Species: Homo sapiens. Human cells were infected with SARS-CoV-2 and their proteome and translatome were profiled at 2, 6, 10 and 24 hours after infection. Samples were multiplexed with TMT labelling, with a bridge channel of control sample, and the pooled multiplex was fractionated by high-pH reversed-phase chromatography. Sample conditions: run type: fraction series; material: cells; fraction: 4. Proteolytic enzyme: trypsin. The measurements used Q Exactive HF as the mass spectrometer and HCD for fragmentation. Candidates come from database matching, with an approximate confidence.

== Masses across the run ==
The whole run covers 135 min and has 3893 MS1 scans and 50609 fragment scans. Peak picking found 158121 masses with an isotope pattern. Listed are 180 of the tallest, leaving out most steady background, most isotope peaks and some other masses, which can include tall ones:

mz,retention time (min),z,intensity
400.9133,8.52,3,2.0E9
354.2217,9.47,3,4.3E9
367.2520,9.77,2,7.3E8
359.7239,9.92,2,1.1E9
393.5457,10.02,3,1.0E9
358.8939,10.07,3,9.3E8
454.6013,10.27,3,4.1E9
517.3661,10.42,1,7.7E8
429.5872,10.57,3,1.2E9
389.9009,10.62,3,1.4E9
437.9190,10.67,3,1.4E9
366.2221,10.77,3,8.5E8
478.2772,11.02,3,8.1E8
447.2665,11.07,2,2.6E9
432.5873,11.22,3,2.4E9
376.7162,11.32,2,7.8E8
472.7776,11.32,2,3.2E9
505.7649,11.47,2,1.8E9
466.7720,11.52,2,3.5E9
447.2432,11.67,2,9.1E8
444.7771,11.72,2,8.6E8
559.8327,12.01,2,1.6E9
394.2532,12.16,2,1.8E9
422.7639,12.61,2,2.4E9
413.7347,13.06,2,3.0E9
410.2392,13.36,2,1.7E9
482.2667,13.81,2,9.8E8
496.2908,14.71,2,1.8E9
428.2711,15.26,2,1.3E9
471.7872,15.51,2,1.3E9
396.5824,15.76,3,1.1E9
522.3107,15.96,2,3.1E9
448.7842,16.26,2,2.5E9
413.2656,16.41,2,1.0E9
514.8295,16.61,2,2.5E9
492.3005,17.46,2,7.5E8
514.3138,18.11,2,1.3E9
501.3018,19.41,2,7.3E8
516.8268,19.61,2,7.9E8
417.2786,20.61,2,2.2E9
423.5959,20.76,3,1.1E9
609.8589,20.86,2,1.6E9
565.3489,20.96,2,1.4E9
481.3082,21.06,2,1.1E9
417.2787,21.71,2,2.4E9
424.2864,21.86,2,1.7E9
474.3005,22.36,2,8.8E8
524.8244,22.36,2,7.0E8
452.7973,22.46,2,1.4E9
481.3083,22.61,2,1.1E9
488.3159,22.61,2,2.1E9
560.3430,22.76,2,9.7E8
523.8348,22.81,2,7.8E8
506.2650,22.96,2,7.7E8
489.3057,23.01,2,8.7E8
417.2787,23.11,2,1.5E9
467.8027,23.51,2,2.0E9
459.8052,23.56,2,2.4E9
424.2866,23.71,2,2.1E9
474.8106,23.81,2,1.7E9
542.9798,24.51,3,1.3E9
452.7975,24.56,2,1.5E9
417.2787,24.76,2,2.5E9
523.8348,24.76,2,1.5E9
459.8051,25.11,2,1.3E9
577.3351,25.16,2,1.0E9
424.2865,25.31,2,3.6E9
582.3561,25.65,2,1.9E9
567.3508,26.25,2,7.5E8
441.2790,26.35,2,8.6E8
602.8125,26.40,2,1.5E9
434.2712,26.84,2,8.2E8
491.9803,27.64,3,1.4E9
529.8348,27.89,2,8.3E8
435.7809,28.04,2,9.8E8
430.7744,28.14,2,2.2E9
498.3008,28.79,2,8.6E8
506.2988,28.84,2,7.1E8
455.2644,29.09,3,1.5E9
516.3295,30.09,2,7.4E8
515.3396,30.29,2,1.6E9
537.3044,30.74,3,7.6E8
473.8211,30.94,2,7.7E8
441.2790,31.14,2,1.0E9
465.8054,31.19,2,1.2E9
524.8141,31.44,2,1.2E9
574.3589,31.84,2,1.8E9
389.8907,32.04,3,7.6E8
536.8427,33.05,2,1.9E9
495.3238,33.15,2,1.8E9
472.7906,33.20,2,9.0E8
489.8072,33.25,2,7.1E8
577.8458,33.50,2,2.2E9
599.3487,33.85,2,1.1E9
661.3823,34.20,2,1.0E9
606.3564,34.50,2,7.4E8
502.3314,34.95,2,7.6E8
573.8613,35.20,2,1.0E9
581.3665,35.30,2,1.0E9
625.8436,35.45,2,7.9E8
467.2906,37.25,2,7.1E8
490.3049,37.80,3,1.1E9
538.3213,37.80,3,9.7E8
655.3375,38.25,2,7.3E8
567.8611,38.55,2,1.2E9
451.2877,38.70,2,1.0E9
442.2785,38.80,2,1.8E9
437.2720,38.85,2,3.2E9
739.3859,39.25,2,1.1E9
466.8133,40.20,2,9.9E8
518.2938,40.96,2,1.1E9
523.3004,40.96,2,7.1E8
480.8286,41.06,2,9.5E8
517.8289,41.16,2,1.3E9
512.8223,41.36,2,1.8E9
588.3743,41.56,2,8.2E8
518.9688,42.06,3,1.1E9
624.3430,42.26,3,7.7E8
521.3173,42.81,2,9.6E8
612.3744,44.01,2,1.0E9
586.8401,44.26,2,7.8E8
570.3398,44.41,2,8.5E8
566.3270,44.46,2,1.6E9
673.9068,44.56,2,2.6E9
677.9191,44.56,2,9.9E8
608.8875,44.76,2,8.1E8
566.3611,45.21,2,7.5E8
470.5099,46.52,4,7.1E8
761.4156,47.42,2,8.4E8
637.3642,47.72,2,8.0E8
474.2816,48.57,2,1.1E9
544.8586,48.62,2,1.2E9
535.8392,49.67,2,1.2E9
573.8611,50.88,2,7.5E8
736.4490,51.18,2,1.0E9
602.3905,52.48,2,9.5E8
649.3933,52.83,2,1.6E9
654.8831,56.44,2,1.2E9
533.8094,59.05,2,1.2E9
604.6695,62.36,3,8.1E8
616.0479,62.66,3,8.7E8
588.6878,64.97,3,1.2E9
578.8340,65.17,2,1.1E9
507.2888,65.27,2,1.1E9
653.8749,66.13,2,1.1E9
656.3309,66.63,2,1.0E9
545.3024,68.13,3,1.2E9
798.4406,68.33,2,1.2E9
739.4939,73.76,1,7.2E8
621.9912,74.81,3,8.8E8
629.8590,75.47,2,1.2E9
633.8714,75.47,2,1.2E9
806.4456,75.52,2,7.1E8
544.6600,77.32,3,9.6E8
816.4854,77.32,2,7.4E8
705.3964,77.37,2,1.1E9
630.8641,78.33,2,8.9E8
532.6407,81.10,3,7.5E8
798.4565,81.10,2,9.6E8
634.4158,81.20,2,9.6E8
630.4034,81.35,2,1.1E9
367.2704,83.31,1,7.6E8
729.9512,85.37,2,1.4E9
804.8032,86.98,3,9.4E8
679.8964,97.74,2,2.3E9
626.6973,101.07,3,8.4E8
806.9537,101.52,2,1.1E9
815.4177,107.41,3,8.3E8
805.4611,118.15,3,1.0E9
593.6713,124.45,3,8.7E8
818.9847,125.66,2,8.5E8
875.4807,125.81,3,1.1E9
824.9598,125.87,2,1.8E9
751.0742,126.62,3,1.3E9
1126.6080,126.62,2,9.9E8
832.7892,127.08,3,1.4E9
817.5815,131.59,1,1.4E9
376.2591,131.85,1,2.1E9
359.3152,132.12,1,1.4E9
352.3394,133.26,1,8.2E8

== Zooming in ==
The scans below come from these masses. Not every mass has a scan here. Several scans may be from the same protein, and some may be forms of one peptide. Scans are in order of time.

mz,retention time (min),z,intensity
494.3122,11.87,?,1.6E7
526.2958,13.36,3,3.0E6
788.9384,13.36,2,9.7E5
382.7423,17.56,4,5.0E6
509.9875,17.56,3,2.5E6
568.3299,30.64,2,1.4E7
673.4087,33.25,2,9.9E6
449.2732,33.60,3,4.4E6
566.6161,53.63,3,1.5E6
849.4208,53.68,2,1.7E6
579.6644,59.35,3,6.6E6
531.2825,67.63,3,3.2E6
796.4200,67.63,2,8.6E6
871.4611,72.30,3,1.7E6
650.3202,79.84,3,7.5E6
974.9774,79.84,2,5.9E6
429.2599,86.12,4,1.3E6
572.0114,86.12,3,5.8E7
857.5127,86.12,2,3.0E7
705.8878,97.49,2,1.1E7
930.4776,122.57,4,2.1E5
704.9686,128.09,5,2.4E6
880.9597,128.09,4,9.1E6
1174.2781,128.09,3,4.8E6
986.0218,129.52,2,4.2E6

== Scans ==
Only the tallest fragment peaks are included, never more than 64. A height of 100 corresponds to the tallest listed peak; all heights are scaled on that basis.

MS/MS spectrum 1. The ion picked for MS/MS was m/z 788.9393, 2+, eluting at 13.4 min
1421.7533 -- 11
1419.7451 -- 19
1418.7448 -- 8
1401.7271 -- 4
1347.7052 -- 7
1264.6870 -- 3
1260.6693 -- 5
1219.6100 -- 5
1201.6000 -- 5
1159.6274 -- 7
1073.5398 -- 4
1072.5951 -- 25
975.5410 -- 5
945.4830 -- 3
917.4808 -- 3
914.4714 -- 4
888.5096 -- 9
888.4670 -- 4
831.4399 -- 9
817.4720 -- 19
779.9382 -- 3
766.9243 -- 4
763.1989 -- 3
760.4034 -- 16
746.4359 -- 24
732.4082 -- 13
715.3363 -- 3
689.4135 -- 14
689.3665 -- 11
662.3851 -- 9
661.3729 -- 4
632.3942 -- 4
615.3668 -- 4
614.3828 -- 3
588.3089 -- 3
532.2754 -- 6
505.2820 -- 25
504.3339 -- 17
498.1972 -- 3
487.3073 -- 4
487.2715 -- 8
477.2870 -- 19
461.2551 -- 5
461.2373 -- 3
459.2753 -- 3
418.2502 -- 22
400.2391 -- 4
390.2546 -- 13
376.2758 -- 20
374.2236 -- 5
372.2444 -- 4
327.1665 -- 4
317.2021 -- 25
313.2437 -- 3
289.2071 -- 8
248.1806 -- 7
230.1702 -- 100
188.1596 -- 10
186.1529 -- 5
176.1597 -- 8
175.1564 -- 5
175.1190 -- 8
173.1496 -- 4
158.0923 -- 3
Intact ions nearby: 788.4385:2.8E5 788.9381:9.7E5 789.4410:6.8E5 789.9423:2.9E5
Candidate: (+229.16)-STSPSAAGGQQK(+229.16)
Chance of being right: 99%
From: Zinc finger protein 800 (ZNF800, Q2TB10)
Assignments:
* 376.2758 = y1 +K(+229.16)
* 504.3339 = y2 +Q
* 632.3942 = y3 +Q
* 689.4135 = y4 +G
* 746.4359 = y5 +G
* 817.4720 = y6 +A
* 888.5096 = y7 +A
* 975.5410 = y8 +S
* 1072.5951 = y9 +P
* 1159.6274 = y10 +S
* 1260.6693 = y11 +T
* 317.2021 = b1 +(+229.16)-S
* 418.2502 = b2 +T
* 505.2820 = b3 +S
* 689.3665 = b5 +PS
* 760.4034 = b6 +A
* 831.4399 = b7 +A
* 888.4670 = b8 +G
* 945.4830 = b9 +G
* 1073.5398 = b10 +Q
* 1201.6000 = b11 +Q
* 487.3073 = y2-17
* 614.3828 = y3-18
* 615.3668 = y3-17
* 400.2391 = b2-18
* 487.2715 = b3-18
* 289.2071 = a1
* 390.2546 = a2
* 477.2870 = a3
* 661.3729 = a5
* 732.4082 = a6
* 779.9382 = precursor-18(2+)
* 327.1665 = int. PSAA
* 230.1702 = tag ion

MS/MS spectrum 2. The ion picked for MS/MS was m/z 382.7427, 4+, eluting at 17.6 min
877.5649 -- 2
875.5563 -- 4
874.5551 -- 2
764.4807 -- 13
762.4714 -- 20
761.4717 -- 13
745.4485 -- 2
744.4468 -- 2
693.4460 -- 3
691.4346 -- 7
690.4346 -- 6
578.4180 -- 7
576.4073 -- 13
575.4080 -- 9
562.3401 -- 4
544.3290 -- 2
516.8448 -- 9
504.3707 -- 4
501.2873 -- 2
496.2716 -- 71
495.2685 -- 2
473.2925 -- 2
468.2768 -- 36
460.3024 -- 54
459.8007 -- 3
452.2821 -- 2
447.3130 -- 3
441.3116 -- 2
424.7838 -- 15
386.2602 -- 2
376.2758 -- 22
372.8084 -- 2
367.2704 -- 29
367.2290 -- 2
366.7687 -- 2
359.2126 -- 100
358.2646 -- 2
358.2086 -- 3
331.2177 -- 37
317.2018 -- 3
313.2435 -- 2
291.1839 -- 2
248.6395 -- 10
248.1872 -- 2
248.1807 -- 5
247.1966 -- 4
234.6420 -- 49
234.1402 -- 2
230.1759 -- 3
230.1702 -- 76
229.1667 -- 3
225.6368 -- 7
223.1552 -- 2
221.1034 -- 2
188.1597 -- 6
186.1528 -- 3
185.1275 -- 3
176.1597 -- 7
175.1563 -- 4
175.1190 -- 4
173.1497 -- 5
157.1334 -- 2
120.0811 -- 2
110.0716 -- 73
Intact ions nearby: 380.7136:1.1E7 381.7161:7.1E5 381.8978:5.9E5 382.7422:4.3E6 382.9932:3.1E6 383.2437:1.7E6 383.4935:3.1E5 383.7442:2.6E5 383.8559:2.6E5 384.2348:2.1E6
Candidate: (+229.16)-EHIADK(+229.16)K(+229.16)
Chance of being right: 95%
From: Glycerol-3-phosphate acyltransferase 3 (GPAT3, Q53EU6)
Assignments:
* 376.2758 = y1 +K(+229.16)
* 367.2704 = y2(2+) +K(+229.16)
* 424.7838 = y3(2+) +D
* 460.3024 = y4(2+) +A
* 516.8448 = y5(2+) +I
* 359.2126 = b1 +(+229.16)-E
* 496.2716 = b2 +H
* 248.6395 = b2(2+)
* 358.2646 = y1-18
* 331.2177 = a1
* 468.2768 = a2
* 764.4807 = precursor(2+)
* 157.1334 = int. IA-28
* 185.1275 = int. IA
* 473.2925 = int. DK(+229.16)
* 544.3290 = int. ADK(+229.16)
* 110.0716 = immonium H
* 230.1702 = tag ion

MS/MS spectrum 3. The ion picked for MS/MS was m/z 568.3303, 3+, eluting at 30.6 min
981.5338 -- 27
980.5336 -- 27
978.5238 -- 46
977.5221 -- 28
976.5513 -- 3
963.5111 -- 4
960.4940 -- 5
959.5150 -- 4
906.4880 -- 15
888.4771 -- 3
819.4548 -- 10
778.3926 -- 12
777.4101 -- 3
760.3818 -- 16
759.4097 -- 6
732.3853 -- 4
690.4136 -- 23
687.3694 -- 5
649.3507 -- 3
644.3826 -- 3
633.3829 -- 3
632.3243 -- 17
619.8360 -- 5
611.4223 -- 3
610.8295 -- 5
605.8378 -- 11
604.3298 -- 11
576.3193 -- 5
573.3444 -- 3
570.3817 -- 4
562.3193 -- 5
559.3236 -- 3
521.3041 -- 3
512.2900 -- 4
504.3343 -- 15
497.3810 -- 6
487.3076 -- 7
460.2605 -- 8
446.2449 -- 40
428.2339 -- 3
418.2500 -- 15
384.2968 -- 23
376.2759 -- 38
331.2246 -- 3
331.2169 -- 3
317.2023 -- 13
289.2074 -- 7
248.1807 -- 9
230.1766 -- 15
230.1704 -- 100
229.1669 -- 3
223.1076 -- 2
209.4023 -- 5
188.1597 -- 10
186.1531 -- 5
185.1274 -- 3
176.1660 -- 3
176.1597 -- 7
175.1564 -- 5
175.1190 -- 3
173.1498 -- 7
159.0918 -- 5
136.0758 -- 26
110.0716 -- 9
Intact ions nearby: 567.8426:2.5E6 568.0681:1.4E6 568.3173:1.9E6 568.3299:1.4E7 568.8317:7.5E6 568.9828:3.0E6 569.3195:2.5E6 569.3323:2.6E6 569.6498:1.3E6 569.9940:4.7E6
Candidate: not identified

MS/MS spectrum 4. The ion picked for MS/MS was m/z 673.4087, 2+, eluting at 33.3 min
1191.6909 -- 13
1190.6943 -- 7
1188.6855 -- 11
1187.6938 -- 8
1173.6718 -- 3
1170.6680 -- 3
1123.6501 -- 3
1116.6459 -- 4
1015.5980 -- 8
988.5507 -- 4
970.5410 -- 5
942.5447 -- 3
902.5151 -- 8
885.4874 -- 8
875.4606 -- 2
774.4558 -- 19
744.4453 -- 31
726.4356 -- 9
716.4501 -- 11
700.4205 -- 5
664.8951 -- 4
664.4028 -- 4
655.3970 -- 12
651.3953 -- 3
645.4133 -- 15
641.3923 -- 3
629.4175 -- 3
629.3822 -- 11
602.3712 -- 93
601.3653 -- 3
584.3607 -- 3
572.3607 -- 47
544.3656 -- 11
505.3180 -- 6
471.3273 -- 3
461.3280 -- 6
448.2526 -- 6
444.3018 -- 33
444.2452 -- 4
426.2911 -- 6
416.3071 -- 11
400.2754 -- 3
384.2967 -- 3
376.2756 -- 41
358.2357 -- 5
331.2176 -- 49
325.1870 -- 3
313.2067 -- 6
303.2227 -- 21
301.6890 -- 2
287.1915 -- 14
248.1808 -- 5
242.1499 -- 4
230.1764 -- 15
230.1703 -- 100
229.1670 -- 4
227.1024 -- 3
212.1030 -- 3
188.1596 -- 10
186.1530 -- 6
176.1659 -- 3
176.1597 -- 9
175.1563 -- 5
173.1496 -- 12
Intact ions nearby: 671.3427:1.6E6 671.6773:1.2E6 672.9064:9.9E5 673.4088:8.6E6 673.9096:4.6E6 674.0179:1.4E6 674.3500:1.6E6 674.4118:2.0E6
Candidate: (+229.16)-TLQTAPEK(+229.16)
Chance of being right: 99%
From: Nucleolar complex protein 3 homolog (NOC3L, Q8WTT2)
Assignments:
* 376.2756 = y1 +K(+229.16)
* 505.3180 = y2 +E
* 602.3712 = y3 +P
* 774.4558 = y5 +TA
* 902.5151 = y6 +Q
* 1015.5980 = y7 +L
* 331.2176 = b1 +(+229.16)-T
* 444.3018 = b2 +L
* 572.3607 = b3 +Q
* 744.4453 = b5 +TA
* 970.5410 = b7 +PE
* 584.3607 = y3-18
* 885.4874 = y6-17
* 426.2911 = b2-18
* 655.3970 = b4-18
* 726.4356 = b5-18
* 303.2227 = a1
* 416.3071 = a2
* 544.3656 = a3
* 716.4501 = a5
* 942.5447 = a7
* 664.4028 = precursor-18(2+)
* 664.8951 = precursor-17(2+)
* 227.1024 = int. PE
* 242.1499 = int. LQ
* 230.1703 = tag ion

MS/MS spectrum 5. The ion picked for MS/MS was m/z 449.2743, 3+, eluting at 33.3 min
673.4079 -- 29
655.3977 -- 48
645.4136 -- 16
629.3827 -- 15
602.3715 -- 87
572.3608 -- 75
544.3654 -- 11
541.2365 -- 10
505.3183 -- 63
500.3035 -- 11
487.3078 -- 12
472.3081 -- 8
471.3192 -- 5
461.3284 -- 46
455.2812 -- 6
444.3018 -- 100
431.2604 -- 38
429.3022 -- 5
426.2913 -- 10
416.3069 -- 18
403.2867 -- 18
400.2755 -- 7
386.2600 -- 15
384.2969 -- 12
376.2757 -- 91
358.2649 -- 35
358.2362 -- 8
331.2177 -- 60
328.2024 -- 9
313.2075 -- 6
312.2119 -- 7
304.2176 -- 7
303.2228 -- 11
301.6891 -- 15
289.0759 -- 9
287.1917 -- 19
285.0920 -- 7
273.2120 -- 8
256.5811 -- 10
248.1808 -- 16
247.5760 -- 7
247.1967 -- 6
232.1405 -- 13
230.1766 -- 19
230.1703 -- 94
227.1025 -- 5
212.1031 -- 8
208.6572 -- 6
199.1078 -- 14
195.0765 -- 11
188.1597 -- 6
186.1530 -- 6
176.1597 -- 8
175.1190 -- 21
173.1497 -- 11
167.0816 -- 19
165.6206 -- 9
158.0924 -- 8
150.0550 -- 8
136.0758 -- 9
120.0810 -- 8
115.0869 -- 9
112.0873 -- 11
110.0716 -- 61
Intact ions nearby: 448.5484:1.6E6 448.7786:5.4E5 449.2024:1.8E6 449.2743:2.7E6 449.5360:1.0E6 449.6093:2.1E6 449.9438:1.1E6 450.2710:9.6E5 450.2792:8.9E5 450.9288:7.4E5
The same neutral mass as scan 4, at another charge and at about the same time. The peaks in common include that scan's b1, b2, b3, y1, y2 and y3.
Candidate: (+229.16)-TLQTAPEK(+229.16)
Chance of being right: 99%
From: Nucleolar complex protein 3 homolog (NOC3L, Q8WTT2)
Assignments:
* 376.2757 = y1 +K(+229.16)
* 505.3183 = y2 +E
* 602.3715 = y3 +P
* 301.6891 = y3(2+)
* 331.2177 = b1 +(+229.16)-T
* 444.3018 = b2 +L
* 572.3608 = b3 +Q
* 673.4079 = b4 +T
* 358.2649 = y1-18
* 487.3078 = y2-18
* 328.2024 = y4-18(2+)
* 426.2913 = b2-18
* 655.3977 = b4-18
* 303.2228 = a1
* 416.3069 = a2
* 544.3654 = a3
* 645.4136 = a4
* 199.1078 = int. PE-28
* 227.1025 = int. PE
* 230.1703 = tag ion

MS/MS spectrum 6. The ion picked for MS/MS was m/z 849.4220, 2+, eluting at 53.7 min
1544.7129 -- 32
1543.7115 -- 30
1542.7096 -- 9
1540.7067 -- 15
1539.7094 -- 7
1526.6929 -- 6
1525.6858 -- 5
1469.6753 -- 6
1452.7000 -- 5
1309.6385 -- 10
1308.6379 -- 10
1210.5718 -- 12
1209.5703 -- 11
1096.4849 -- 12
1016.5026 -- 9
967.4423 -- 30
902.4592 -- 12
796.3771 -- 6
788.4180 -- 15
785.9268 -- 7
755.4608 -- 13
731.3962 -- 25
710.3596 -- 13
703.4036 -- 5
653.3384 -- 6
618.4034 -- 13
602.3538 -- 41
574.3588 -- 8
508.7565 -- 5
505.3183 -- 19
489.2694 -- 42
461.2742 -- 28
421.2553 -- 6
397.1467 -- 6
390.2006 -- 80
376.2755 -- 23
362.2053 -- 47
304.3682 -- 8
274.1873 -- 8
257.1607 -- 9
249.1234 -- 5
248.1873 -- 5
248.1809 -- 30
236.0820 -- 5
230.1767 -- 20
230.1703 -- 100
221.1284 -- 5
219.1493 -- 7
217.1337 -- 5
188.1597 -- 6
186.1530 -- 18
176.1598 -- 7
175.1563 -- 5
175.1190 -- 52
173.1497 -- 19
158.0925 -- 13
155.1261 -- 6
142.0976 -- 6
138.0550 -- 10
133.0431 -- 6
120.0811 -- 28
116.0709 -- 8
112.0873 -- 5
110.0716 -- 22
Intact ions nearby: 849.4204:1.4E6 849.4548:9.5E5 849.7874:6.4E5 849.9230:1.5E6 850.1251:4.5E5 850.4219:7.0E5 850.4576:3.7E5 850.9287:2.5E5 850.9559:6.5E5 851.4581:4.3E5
Candidate: (+229.16)-C(+57.02)VIEGNNC(+57.02)TFVR
Chance of being right: 99%
From: Poly(A) RNA polymerase, mitochondrial (MTPAP, Q9NVV4)
Assignments:
* 175.1190 = y1 +R
* 274.1873 = y2 +V
* 421.2553 = y3 +F
* 796.3771 = y6 +NC(+57.02)T
* 967.4423 = y8 +GN
* 1096.4849 = y9 +E
* 1209.5703 = y10 +I
* 1308.6379 = y11 +V
* 390.2006 = b1 +(+229.16)-C(+57.02)
* 489.2694 = b2 +V
* 602.3538 = b3 +I
* 731.3962 = b4 +E
* 788.4180 = b5 +G
* 902.4592 = b6 +N
* 1016.5026 = b7 +N
* 158.0925 = y1-17
* 257.1607 = y2-17
* 362.2053 = a1
* 461.2742 = a2
* 574.3588 = a3
* 703.4036 = a4
* 221.1284 = int. TF-28
* 249.1234 = int. TF
* 112.0873 = immonium R-17
* 120.0811 = immonium F
* 133.0431 = immonium C(cam)
* 230.1703 = tag ion
* 1210.5718 = y10 M+1
* 1309.6385 = y11 M+1

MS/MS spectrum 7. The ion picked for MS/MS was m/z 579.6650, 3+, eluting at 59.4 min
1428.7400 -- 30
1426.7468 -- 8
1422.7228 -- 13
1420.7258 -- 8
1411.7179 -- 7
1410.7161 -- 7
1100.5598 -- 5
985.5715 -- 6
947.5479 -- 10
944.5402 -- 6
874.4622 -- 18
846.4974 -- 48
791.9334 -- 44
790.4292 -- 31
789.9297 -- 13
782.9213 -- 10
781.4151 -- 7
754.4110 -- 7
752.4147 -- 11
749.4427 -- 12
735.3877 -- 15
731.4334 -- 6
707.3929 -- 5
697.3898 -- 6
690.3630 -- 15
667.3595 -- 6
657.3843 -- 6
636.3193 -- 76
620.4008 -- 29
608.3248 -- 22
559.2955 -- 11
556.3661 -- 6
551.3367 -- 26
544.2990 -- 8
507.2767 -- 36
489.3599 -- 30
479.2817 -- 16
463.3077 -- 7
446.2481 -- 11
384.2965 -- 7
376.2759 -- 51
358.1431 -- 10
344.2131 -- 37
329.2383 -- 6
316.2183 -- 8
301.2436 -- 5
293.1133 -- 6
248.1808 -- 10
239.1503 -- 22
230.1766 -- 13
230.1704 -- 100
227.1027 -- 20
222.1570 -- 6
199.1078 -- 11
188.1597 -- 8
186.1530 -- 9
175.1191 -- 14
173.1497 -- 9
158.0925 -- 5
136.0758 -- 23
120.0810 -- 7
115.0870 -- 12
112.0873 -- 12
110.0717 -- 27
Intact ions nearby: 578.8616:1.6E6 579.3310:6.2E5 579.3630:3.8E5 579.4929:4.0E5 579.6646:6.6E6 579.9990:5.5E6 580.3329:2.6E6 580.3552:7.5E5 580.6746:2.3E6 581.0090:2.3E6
Candidate: (+229.16)-NYEVRPEMLK(+229.16)
Chance of being right: 99%
From: Nucleolar complex protein 3 homolog (NOC3L, Q8WTT2)
Assignments:
* 376.2759 = y1 +K(+229.16)
* 489.3599 = y2 +L
* 620.4008 = y3 +M
* 749.4427 = y4 +E
* 846.4974 = y5 +P
* 551.3367 = y7(2+) +VR
* 697.3898 = y9(2+) +YE
* 344.2131 = b1 +(+229.16)-N
* 507.2767 = b2 +Y
* 636.3193 = b3 +E
* 735.3877 = b4 +V
* 446.2481 = b5(2+) +R
* 559.2955 = b7(2+) +PE
* 731.4334 = y4-18
* 985.5715 = y6-17
* 874.4622 = b5-17
* 1100.5598 = b7-17
* 316.2183 = a1
* 479.2817 = a2
* 608.3248 = a3
* 707.3929 = a4
* 199.1078 = int. PE-28
* 227.1027 = int. PE
* 293.1133 = int. YE
* 358.1431 = int. PEM
* 112.0873 = immonium R-17
* 136.0758 = immonium Y
* 230.1704 = tag ion

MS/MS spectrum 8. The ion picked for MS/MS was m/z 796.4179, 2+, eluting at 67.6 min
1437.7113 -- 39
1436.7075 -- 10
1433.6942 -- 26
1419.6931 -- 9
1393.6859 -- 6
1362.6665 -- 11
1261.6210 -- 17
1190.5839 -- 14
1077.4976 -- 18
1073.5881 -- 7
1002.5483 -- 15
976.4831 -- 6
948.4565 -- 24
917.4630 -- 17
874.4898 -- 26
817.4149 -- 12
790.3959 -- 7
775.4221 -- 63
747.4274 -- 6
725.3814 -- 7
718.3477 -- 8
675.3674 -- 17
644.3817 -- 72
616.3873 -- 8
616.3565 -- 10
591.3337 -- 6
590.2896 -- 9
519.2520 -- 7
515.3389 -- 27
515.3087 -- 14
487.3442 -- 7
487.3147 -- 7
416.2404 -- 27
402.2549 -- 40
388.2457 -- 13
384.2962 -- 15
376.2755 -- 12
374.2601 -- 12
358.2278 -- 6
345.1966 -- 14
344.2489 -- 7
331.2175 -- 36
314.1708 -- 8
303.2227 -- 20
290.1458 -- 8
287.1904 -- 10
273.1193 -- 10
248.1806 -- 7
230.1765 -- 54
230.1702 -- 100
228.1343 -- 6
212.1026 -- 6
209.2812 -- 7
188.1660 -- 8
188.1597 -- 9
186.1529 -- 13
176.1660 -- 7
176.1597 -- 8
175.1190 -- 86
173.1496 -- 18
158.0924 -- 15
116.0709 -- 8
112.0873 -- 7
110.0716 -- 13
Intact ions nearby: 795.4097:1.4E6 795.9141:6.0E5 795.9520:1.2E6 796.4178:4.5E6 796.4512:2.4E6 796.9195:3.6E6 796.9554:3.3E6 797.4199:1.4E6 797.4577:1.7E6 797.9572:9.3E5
Candidate: (+229.16)-TALEMVQAAGTDR
Chance of being right: 99%
From: DNA-directed RNA polymerases I and III subunit RPAC2 (POLR1D, P0DPB6)
Assignments:
* 175.1190 = y1 +R
* 290.1458 = y2 +D
* 519.2520 = y5 +AGT
* 590.2896 = y6 +A
* 718.3477 = y7 +Q
* 817.4149 = y8 +V
* 948.4565 = y9 +M
* 1077.4976 = y10 +E
* 1190.5839 = y11 +L
* 1261.6210 = y12 +A
* 331.2175 = b1 +(+229.16)-T
* 402.2549 = b2 +A
* 515.3389 = b3 +L
* 644.3817 = b4 +E
* 775.4221 = b5 +M
* 874.4898 = b6 +V
* 1002.5483 = b7 +Q
* 1073.5881 = b8 +A
* 158.0924 = y1-17
* 273.1193 = y2-17
* 303.2227 = a1
* 374.2601 = a2
* 487.3442 = a3
* 616.3873 = a4
* 747.4274 = a5
* 228.1343 = int. VQ
* 314.1708 = int. ALE
* 112.0873 = immonium R-17
* 230.1702 = tag ion

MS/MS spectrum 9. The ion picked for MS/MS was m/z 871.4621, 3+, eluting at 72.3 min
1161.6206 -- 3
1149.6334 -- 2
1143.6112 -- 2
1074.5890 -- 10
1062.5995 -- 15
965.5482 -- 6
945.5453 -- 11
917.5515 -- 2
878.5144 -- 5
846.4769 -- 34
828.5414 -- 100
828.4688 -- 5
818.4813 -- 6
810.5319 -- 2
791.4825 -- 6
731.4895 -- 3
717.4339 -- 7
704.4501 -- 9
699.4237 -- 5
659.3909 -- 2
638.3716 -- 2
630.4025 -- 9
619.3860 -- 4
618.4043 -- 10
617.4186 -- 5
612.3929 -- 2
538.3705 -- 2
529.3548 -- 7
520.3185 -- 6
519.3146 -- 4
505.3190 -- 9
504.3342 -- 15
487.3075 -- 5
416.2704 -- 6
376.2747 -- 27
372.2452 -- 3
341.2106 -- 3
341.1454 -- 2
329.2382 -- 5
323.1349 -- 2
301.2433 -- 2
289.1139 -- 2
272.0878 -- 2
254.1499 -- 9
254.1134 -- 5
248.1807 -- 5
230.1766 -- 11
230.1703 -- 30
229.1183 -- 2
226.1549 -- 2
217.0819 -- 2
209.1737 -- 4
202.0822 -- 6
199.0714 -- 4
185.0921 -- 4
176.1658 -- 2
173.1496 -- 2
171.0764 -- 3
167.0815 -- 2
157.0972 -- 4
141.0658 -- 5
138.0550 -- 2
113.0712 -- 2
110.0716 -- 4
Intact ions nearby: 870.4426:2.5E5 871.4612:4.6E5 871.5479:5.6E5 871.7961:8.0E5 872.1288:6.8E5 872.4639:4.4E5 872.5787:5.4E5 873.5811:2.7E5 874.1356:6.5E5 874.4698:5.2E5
Candidate: (+229.16)-VSITSEVESTSNSPSSSSLQK(+229.16)
Chance of being right: 99%
From: Copper-transporting ATPase 1 (ATP7A, Q04656)
Assignments:
* 376.2747 = y1 +K(+229.16)
* 504.3342 = y2 +Q
* 617.4186 = y3 +L
* 704.4501 = y4 +S
* 791.4825 = y5 +S
* 878.5144 = y6 +S
* 965.5482 = y7 +S
* 1062.5995 = y8 +P
* 1149.6334 = y9 +S
* 329.2382 = b1 +(+229.16)-V
* 416.2704 = b2 +S
* 529.3548 = b3 +I
* 630.4025 = b4 +T
* 717.4339 = b5 +S
* 846.4769 = b6 +E
* 945.5453 = b7 +V
* 1074.5890 = b8 +E
* 1161.6206 = b9 +S
* 487.3075 = y2-17
* 612.3929 = b4-18
* 699.4237 = b5-18
* 828.4688 = b6-18
* 1143.6112 = b9-18
* 301.2433 = a1
* 818.4813 = a6
* 917.5515 = a7
* 157.0972 = int. SP-28
* 167.0815 = int. SP-18
* 185.0921 = int. SP
* 199.0714 = int. SE-18
* 202.0822 = int. SN
* 217.0819 = int. SE
* 229.1183 = int. EV
* 289.1139 = int. SNS
* 230.1703 = tag ion

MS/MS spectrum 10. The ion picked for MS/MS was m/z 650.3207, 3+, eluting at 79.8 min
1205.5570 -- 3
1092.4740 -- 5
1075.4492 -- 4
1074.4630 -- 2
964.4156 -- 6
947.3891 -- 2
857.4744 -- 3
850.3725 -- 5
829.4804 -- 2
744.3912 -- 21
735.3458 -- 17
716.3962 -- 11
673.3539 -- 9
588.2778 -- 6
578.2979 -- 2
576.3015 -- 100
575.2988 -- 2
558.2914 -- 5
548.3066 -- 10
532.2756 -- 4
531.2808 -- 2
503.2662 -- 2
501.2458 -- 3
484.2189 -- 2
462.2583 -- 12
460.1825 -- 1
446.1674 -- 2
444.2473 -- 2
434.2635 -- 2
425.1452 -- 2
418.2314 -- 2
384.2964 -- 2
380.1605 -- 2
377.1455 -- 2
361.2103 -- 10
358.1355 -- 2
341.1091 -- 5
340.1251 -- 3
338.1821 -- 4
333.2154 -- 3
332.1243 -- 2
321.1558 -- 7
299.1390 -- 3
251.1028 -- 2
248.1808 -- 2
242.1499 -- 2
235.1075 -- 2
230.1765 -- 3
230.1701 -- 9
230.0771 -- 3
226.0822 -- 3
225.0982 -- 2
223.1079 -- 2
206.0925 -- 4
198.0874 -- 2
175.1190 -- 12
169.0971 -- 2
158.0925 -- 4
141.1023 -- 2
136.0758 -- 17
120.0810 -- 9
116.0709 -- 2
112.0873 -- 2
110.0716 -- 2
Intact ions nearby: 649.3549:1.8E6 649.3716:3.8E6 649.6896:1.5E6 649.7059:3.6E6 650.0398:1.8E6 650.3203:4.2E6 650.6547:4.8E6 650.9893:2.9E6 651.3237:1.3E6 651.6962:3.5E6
Candidate: (+229.16)-MTNPAIQNDFSYYR
Chance of being right: 99%
From: CYFIP-related Rac1 interactor B (CYRIB, Q9NUQ9)
Assignments:
* 175.1190 = y1 +R
* 338.1821 = y2 +Y
* 501.2458 = y3 +Y
* 588.2778 = y4 +S
* 735.3458 = y5 +F
* 850.3725 = y6 +D
* 964.4156 = y7 +N
* 1092.4740 = y8 +Q
* 1205.5570 = y9 +I
* 361.2103 = b1 +(+229.16)-M
* 462.2583 = b2 +T
* 576.3015 = b3 +N
* 673.3539 = b4 +P
* 744.3912 = b5 +A
* 857.4744 = b6 +I
* 158.0925 = y1-17
* 321.1558 = y2-17
* 484.2189 = y3-17
* 947.3891 = y7-17
* 1074.4630 = y8-18
* 1075.4492 = y8-17
* 444.2473 = b2-18
* 558.2914 = b3-18
* 333.2154 = a1
* 434.2635 = a2
* 548.3066 = a3
* 716.3962 = a5
* 829.4804 = a6
* 141.1023 = int. PA-28
* 169.0971 = int. PA
* 223.1079 = int. SY-28
* 230.0771 = int. ND
* 235.1075 = int. FS
* 242.1499 = int. IQ
* 251.1028 = int. SY
* 358.1355 = int. QND
* 377.1455 = int. NDF
* 112.0873 = immonium R-17
* 120.0810 = immonium F
* 136.0758 = immonium Y
* 230.1701 = tag ion

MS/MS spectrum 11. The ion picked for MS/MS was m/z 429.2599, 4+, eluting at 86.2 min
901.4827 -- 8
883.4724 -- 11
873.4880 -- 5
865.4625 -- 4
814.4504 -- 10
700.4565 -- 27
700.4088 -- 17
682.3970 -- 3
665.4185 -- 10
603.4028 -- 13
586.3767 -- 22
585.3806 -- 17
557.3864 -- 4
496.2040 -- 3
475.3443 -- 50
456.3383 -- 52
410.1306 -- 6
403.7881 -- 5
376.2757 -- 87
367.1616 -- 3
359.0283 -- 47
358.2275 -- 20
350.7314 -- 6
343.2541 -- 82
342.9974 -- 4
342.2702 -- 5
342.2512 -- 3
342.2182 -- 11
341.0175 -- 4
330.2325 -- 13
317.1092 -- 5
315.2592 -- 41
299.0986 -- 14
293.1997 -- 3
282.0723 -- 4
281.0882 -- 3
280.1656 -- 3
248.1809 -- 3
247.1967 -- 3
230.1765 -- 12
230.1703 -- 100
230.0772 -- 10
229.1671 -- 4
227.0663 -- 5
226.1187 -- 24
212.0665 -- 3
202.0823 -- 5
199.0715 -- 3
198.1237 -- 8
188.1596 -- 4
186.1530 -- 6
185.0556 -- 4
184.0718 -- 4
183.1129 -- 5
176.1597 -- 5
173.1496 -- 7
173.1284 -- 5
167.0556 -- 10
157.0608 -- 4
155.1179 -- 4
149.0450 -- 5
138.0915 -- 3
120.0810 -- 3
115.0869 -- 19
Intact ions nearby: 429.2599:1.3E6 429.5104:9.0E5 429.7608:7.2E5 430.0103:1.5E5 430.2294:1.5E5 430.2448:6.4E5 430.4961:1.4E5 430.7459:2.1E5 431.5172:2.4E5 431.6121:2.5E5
Candidate: (+229.16)-ILEDNSIPQVK(+229.16)
Chance of being right: 99%
From: Pyruvate dehydrogenase E1 component subunit beta, mitochondrial (PDHB, P11177)
Assignments:
* 376.2757 = y1 +K(+229.16)
* 475.3443 = y2 +V
* 603.4028 = y3 +Q
* 700.4565 = y4 +P
* 350.7314 = y4(2+)
* 343.2541 = b1 +(+229.16)-I
* 456.3383 = b2 +L
* 585.3806 = b3 +E
* 700.4088 = b4 +D
* 814.4504 = b5 +N
* 901.4827 = b6 +S
* 586.3767 = y3-17
* 342.2182 = y4-17(2+)
* 682.3970 = b4-18
* 883.4724 = b6-18
* 315.2592 = a1
* 557.3864 = a3
* 873.4880 = a6
* 184.0718 = int. NS-18
* 198.1237 = int. PQ-28
* 202.0823 = int. NS
* 226.1187 = int. PQ
* 230.0772 = int. DN
* 299.0986 = int. DNS-18
* 317.1092 = int. DNS
* 230.1703 = tag ion

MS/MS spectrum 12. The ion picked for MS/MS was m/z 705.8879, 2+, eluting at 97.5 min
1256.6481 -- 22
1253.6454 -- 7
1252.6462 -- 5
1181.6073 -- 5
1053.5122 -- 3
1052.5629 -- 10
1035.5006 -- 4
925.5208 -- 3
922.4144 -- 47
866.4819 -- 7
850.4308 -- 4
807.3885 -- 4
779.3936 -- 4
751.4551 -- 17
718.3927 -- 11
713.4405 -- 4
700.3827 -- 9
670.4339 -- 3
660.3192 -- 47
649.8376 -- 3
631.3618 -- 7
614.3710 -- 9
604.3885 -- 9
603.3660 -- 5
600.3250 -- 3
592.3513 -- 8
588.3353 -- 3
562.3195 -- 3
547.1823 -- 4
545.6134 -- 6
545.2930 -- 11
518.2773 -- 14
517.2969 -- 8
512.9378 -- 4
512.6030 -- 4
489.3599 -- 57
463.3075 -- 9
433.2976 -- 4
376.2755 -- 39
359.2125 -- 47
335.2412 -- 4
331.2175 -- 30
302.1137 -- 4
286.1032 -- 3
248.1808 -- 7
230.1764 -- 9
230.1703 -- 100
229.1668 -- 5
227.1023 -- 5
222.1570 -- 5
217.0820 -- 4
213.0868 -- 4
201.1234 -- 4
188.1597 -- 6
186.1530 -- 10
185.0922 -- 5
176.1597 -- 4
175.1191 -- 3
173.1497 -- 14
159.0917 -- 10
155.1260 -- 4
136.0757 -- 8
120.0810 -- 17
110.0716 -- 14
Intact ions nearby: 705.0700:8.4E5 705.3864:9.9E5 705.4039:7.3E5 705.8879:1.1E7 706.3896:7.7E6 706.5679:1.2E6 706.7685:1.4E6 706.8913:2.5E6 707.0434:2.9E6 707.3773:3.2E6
Candidate: (+229.16)-EWDFDLK(+229.16)
Chance of being right: 99%
From: Translation machinery-associated protein 16 (TMA16, Q96EY4)
Assignments:
* 376.2755 = y1 +K(+229.16)
* 489.3599 = y2 +L
* 604.3885 = y3 +D
* 751.4551 = y4 +F
* 866.4819 = y5 +D
* 1052.5629 = y6 +W
* 359.2125 = b1 +(+229.16)-E
* 545.2930 = b2 +W
* 660.3192 = b3 +D
* 807.3885 = b4 +F
* 922.4144 = b5 +D
* 1035.5006 = b6 +L
* 331.2175 = a1
* 517.2969 = a2
* 779.3936 = a4
* 302.1137 = int. WD
* 120.0810 = immonium F
* 159.0917 = immonium W
* 230.1703 = tag ion

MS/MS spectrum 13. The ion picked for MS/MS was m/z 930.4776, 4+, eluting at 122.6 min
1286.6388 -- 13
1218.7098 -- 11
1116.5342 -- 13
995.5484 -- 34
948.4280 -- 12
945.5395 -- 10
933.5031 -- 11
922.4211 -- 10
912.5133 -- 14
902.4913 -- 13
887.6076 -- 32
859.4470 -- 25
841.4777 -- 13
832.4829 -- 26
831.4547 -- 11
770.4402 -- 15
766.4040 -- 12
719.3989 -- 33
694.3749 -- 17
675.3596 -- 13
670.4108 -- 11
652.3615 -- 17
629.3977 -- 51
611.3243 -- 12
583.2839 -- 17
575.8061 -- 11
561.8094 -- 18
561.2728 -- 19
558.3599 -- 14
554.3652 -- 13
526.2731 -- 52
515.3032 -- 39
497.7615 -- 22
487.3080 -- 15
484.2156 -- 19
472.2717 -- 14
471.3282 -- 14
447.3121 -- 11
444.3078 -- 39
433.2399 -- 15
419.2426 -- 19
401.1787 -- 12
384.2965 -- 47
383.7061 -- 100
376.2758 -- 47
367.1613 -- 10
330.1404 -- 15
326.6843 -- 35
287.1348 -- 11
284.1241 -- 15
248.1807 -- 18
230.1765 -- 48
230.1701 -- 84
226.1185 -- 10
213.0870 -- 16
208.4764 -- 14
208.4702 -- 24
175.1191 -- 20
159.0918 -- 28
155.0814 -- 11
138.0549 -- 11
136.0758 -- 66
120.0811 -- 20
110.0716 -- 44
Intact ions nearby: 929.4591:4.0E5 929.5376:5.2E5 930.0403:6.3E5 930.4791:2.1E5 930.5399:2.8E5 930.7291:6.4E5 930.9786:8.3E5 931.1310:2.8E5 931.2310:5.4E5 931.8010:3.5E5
Candidate: (+229.16)-DGIHNVEGVAVDWMGDNLYWTDDGPK(+229.16)K(+229.16)
Chance of being right: 90%
From: Prolow-density lipoprotein receptor-related protein 1 (LRP1, Q07954)
Assignments:
* 376.2758 = y1 +K(+229.16)
* 887.6076 = y4 +GPK(+229.16)
* 444.3078 = y4(2+)
* 1218.7098 = y7 +TDD
* 515.3032 = b3 +(+229.16)-DGI
* 652.3615 = b4 +H
* 326.6843 = b4(2+)
* 766.4040 = b5 +N
* 383.7061 = b5(2+)
* 433.2399 = b6(2+) +V
* 497.7615 = b7(2+) +E
* 526.2731 = b8(2+) +G
* 575.8061 = b9(2+) +V
* 611.3243 = b10(2+) +A
* 487.3080 = a3
* 155.0814 = int. GP
* 401.1787 = int. VDW
* 110.0716 = immonium H
* 136.0758 = immonium Y
* 159.0918 = immonium W
* 230.1701 = tag ion

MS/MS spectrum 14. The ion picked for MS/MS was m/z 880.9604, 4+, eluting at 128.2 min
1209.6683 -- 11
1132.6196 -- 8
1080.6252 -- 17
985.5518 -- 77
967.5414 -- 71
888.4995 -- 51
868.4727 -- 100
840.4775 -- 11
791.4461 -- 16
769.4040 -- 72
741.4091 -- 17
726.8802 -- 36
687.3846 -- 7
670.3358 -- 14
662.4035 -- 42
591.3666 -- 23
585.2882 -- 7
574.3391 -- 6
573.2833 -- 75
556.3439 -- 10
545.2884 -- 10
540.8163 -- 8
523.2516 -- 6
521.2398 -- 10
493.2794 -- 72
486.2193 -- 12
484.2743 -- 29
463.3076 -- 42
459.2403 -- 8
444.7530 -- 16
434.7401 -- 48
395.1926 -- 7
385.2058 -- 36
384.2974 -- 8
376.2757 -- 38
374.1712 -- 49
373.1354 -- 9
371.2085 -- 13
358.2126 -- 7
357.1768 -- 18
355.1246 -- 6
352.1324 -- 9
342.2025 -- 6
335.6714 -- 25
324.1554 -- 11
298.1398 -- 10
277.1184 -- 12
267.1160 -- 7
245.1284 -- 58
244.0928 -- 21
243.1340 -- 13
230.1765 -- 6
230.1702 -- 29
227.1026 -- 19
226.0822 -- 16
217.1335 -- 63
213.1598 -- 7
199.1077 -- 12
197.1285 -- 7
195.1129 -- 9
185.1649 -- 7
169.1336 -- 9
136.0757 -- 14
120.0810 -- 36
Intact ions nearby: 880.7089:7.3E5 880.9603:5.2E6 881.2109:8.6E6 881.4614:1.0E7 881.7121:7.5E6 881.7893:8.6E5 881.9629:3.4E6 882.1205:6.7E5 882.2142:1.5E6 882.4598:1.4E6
Candidate: (+229.16)-DNNPVVVLENELMYGVPFEFPPEAQSK(+229.16)
Chance of being right: 99%
From: Pyruvate dehydrogenase E1 component subunit beta, mitochondrial (PDHB, P11177)
Assignments:
* 376.2757 = y1 +K(+229.16)
* 463.3076 = y2 +S
* 591.3666 = y3 +Q
* 662.4035 = y4 +A
* 791.4461 = y5 +E
* 888.4995 = y6 +P
* 444.7530 = y6(2+)
* 985.5518 = y7 +P
* 493.2794 = y7(2+)
* 1132.6196 = y8 +F
* 459.2403 = b2 +(+229.16)-DN
* 573.2833 = b3 +N
* 670.3358 = b4 +P
* 769.4040 = b5 +V
* 868.4727 = b6 +V
* 967.5414 = b7 +V
* 1080.6252 = b8 +L
* 1209.6683 = b9 +E
* 574.3391 = y3-17
* 484.2743 = y7-18(2+)
* 545.2884 = a3
* 741.4091 = a5
* 840.4775 = a6
* 169.1336 = int. PV-28
* 185.1649 = int. VL-28
* 195.1129 = int. PP
* 197.1285 = int. PV
* 199.1077 = int. PE-28
* 213.1598 = int. VL
* 217.1335 = int. PF-28
* 226.0822 = int. EN-18
* 227.1026 = int. PE
* 243.1340 = int. LE
* 244.0928 = int. EN
* 245.1284 = int. PF
* 277.1184 = int. FE
* 298.1398 = int. PEA
* 324.1554 = int. PPE
* 342.2025 = int. VLE
* 352.1324 = int. MYG
* 355.1246 = int. ENE-18
* 357.1768 = int. LEN
* 373.1354 = int. ENE
* 374.1712 = int. PFE
* 395.1926 = int. PPEA
* 486.2193 = int. LENE
* 521.2398 = int. PFEF
* 523.2516 = int. PPEAQ
* 120.0810 = immonium F
* 136.0757 = immonium Y
* 230.1702 = tag ion

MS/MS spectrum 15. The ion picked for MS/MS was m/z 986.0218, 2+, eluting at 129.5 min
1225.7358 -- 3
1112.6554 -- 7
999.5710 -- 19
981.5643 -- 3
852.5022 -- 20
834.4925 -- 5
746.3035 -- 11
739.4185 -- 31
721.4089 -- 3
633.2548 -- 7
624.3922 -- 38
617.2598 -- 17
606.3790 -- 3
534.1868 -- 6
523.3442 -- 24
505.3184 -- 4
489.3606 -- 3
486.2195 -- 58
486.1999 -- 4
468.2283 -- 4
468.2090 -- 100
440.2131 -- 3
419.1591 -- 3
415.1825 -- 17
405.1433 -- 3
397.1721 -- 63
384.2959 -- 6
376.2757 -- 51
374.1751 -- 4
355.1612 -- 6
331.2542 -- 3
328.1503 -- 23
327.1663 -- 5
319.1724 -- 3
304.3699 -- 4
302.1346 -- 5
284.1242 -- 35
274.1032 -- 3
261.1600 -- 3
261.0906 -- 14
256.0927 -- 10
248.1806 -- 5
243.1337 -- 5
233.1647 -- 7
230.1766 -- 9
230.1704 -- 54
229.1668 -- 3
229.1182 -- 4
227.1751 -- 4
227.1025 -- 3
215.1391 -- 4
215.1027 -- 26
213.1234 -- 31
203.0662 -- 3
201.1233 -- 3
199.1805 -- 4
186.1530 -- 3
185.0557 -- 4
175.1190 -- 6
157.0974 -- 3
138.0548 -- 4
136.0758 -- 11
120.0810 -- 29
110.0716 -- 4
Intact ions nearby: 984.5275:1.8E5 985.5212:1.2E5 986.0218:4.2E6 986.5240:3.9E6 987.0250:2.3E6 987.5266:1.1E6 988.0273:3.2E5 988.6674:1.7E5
Candidate: (+42.01)-AVDSAMELLFLDTFK(+229.16)
Chance of being right: 99%
From: Protein virilizer homolog (VIRMA, Q69YN4)
Assignments:
* 376.2757 = y1 +K(+229.16)
* 523.3442 = y2 +F
* 624.3922 = y3 +T
* 739.4185 = y4 +D
* 852.5022 = y5 +L
* 999.5710 = y6 +F
* 1112.6554 = y7 +L
* 1225.7358 = y8 +L
* 213.1234 = b2 +(+42.01)-AV
* 328.1503 = b3 +D
* 415.1825 = b4 +S
* 486.2195 = b5 +A
* 617.2598 = b6 +M
* 746.3035 = b7 +E
* 606.3790 = y3-18
* 721.4089 = y4-18
* 834.4925 = y5-18
* 981.5643 = y6-18
* 397.1721 = b4-18
* 468.2090 = b5-18
* 185.0557 = int. DS-18
* 199.1805 = int. LL-28
* 201.1233 = int. LD-28
* 203.0662 = int. DS
* 215.1027 = int. VD
* 215.1391 = int. EL-28
* 227.1751 = int. LL
* 229.1182 = int. LD
* 233.1647 = int. LF-28
* 243.1337 = int. EL
* 256.0927 = int. DSA-18
* 261.0906 = int. ME
* 261.1600 = int. LF
* 274.1032 = int. DSA
* 284.1242 = int. VDS-18
* 302.1346 = int. VDS
* 374.1751 = int. MEL
* 405.1433 = int. DSAM
* 419.1591 = int. SAME
* 120.0810 = immonium F
* 230.1704 = tag ion

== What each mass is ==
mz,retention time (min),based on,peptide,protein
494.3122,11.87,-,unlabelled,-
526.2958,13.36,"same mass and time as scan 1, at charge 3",(+229.16)-STSPSAAGGQQK(+229.16),ZNF800
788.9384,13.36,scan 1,(+229.16)-STSPSAAGGQQK(+229.16),ZNF800
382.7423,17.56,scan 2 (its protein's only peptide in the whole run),(+229.16)-EHIADK(+229.16)K(+229.16),GPAT3 (rests on one peptide)
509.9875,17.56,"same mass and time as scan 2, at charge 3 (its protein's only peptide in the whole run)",(+229.16)-EHIADK(+229.16)K(+229.16),GPAT3 (rests on one peptide)
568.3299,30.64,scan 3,unlabelled,-
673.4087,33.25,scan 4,(+229.16)-TLQTAPEK(+229.16),NOC3L
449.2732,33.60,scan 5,(+229.16)-TLQTAPEK(+229.16),NOC3L
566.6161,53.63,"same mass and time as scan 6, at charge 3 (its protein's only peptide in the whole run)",(+229.16)-C(+57.02)VIEGNNC(+57.02)TFVR,MTPAP (rests on one peptide)
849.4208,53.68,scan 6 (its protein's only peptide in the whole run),(+229.16)-C(+57.02)VIEGNNC(+57.02)TFVR,MTPAP (rests on one peptide)
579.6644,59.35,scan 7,(+229.16)-NYEVRPEMLK(+229.16),NOC3L
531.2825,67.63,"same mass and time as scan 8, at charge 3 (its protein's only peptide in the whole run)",(+229.16)-TALEMVQAAGTDR,POLR1D (rests on one peptide)
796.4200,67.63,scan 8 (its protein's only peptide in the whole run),(+229.16)-TALEMVQAAGTDR,POLR1D (rests on one peptide)
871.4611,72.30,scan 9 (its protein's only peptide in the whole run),(+229.16)-VSITSEVESTSNSPSSSSLQK(+229.16),ATP7A (rests on one peptide)
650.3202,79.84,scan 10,(+229.16)-MTNPAIQNDFSYYR,CYRIB
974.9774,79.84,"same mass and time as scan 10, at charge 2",(+229.16)-MTNPAIQNDFSYYR,CYRIB
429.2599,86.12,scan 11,(+229.16)-ILEDNSIPQVK(+229.16),PDHB
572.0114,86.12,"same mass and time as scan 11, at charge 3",(+229.16)-ILEDNSIPQVK(+229.16),PDHB
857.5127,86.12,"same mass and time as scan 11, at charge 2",(+229.16)-ILEDNSIPQVK(+229.16),PDHB
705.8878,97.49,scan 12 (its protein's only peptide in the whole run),(+229.16)-EWDFDLK(+229.16),TMA16 (rests on one peptide)
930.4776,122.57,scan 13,(+229.16)-DGIHNVEGVAVDWMGDNLYWTDDGPK(+229.16)K(+229.16),LRP1
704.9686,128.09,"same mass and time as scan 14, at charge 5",(+229.16)-DNNPVVVLENELMYGVPFEFPPEAQSK(+229.16),PDHB
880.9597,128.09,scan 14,(+229.16)-DNNPVVVLENELMYGVPFEFPPEAQSK(+229.16),PDHB
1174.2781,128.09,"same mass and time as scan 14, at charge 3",(+229.16)-DNNPVVVLENELMYGVPFEFPPEAQSK(+229.16),PDHB
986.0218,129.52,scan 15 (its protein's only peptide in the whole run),(+42.01)-AVDSAMELLFLDTFK(+229.16),VIRMA (rests on one peptide)

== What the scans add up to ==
- Scans 4, 5 and 7: 2 peptides of Nucleolar complex protein 3 homolog (NOC3L, Q8WTT2). These scans cover residues 140-147 and 413-422 of its 800 residues.
- Scans 11 and 14: 2 peptides of Pyruvate dehydrogenase E1 component subunit beta, mitochondrial (PDHB, P11177). These scans cover residues 193-219 and 337-347 of its 359 residues.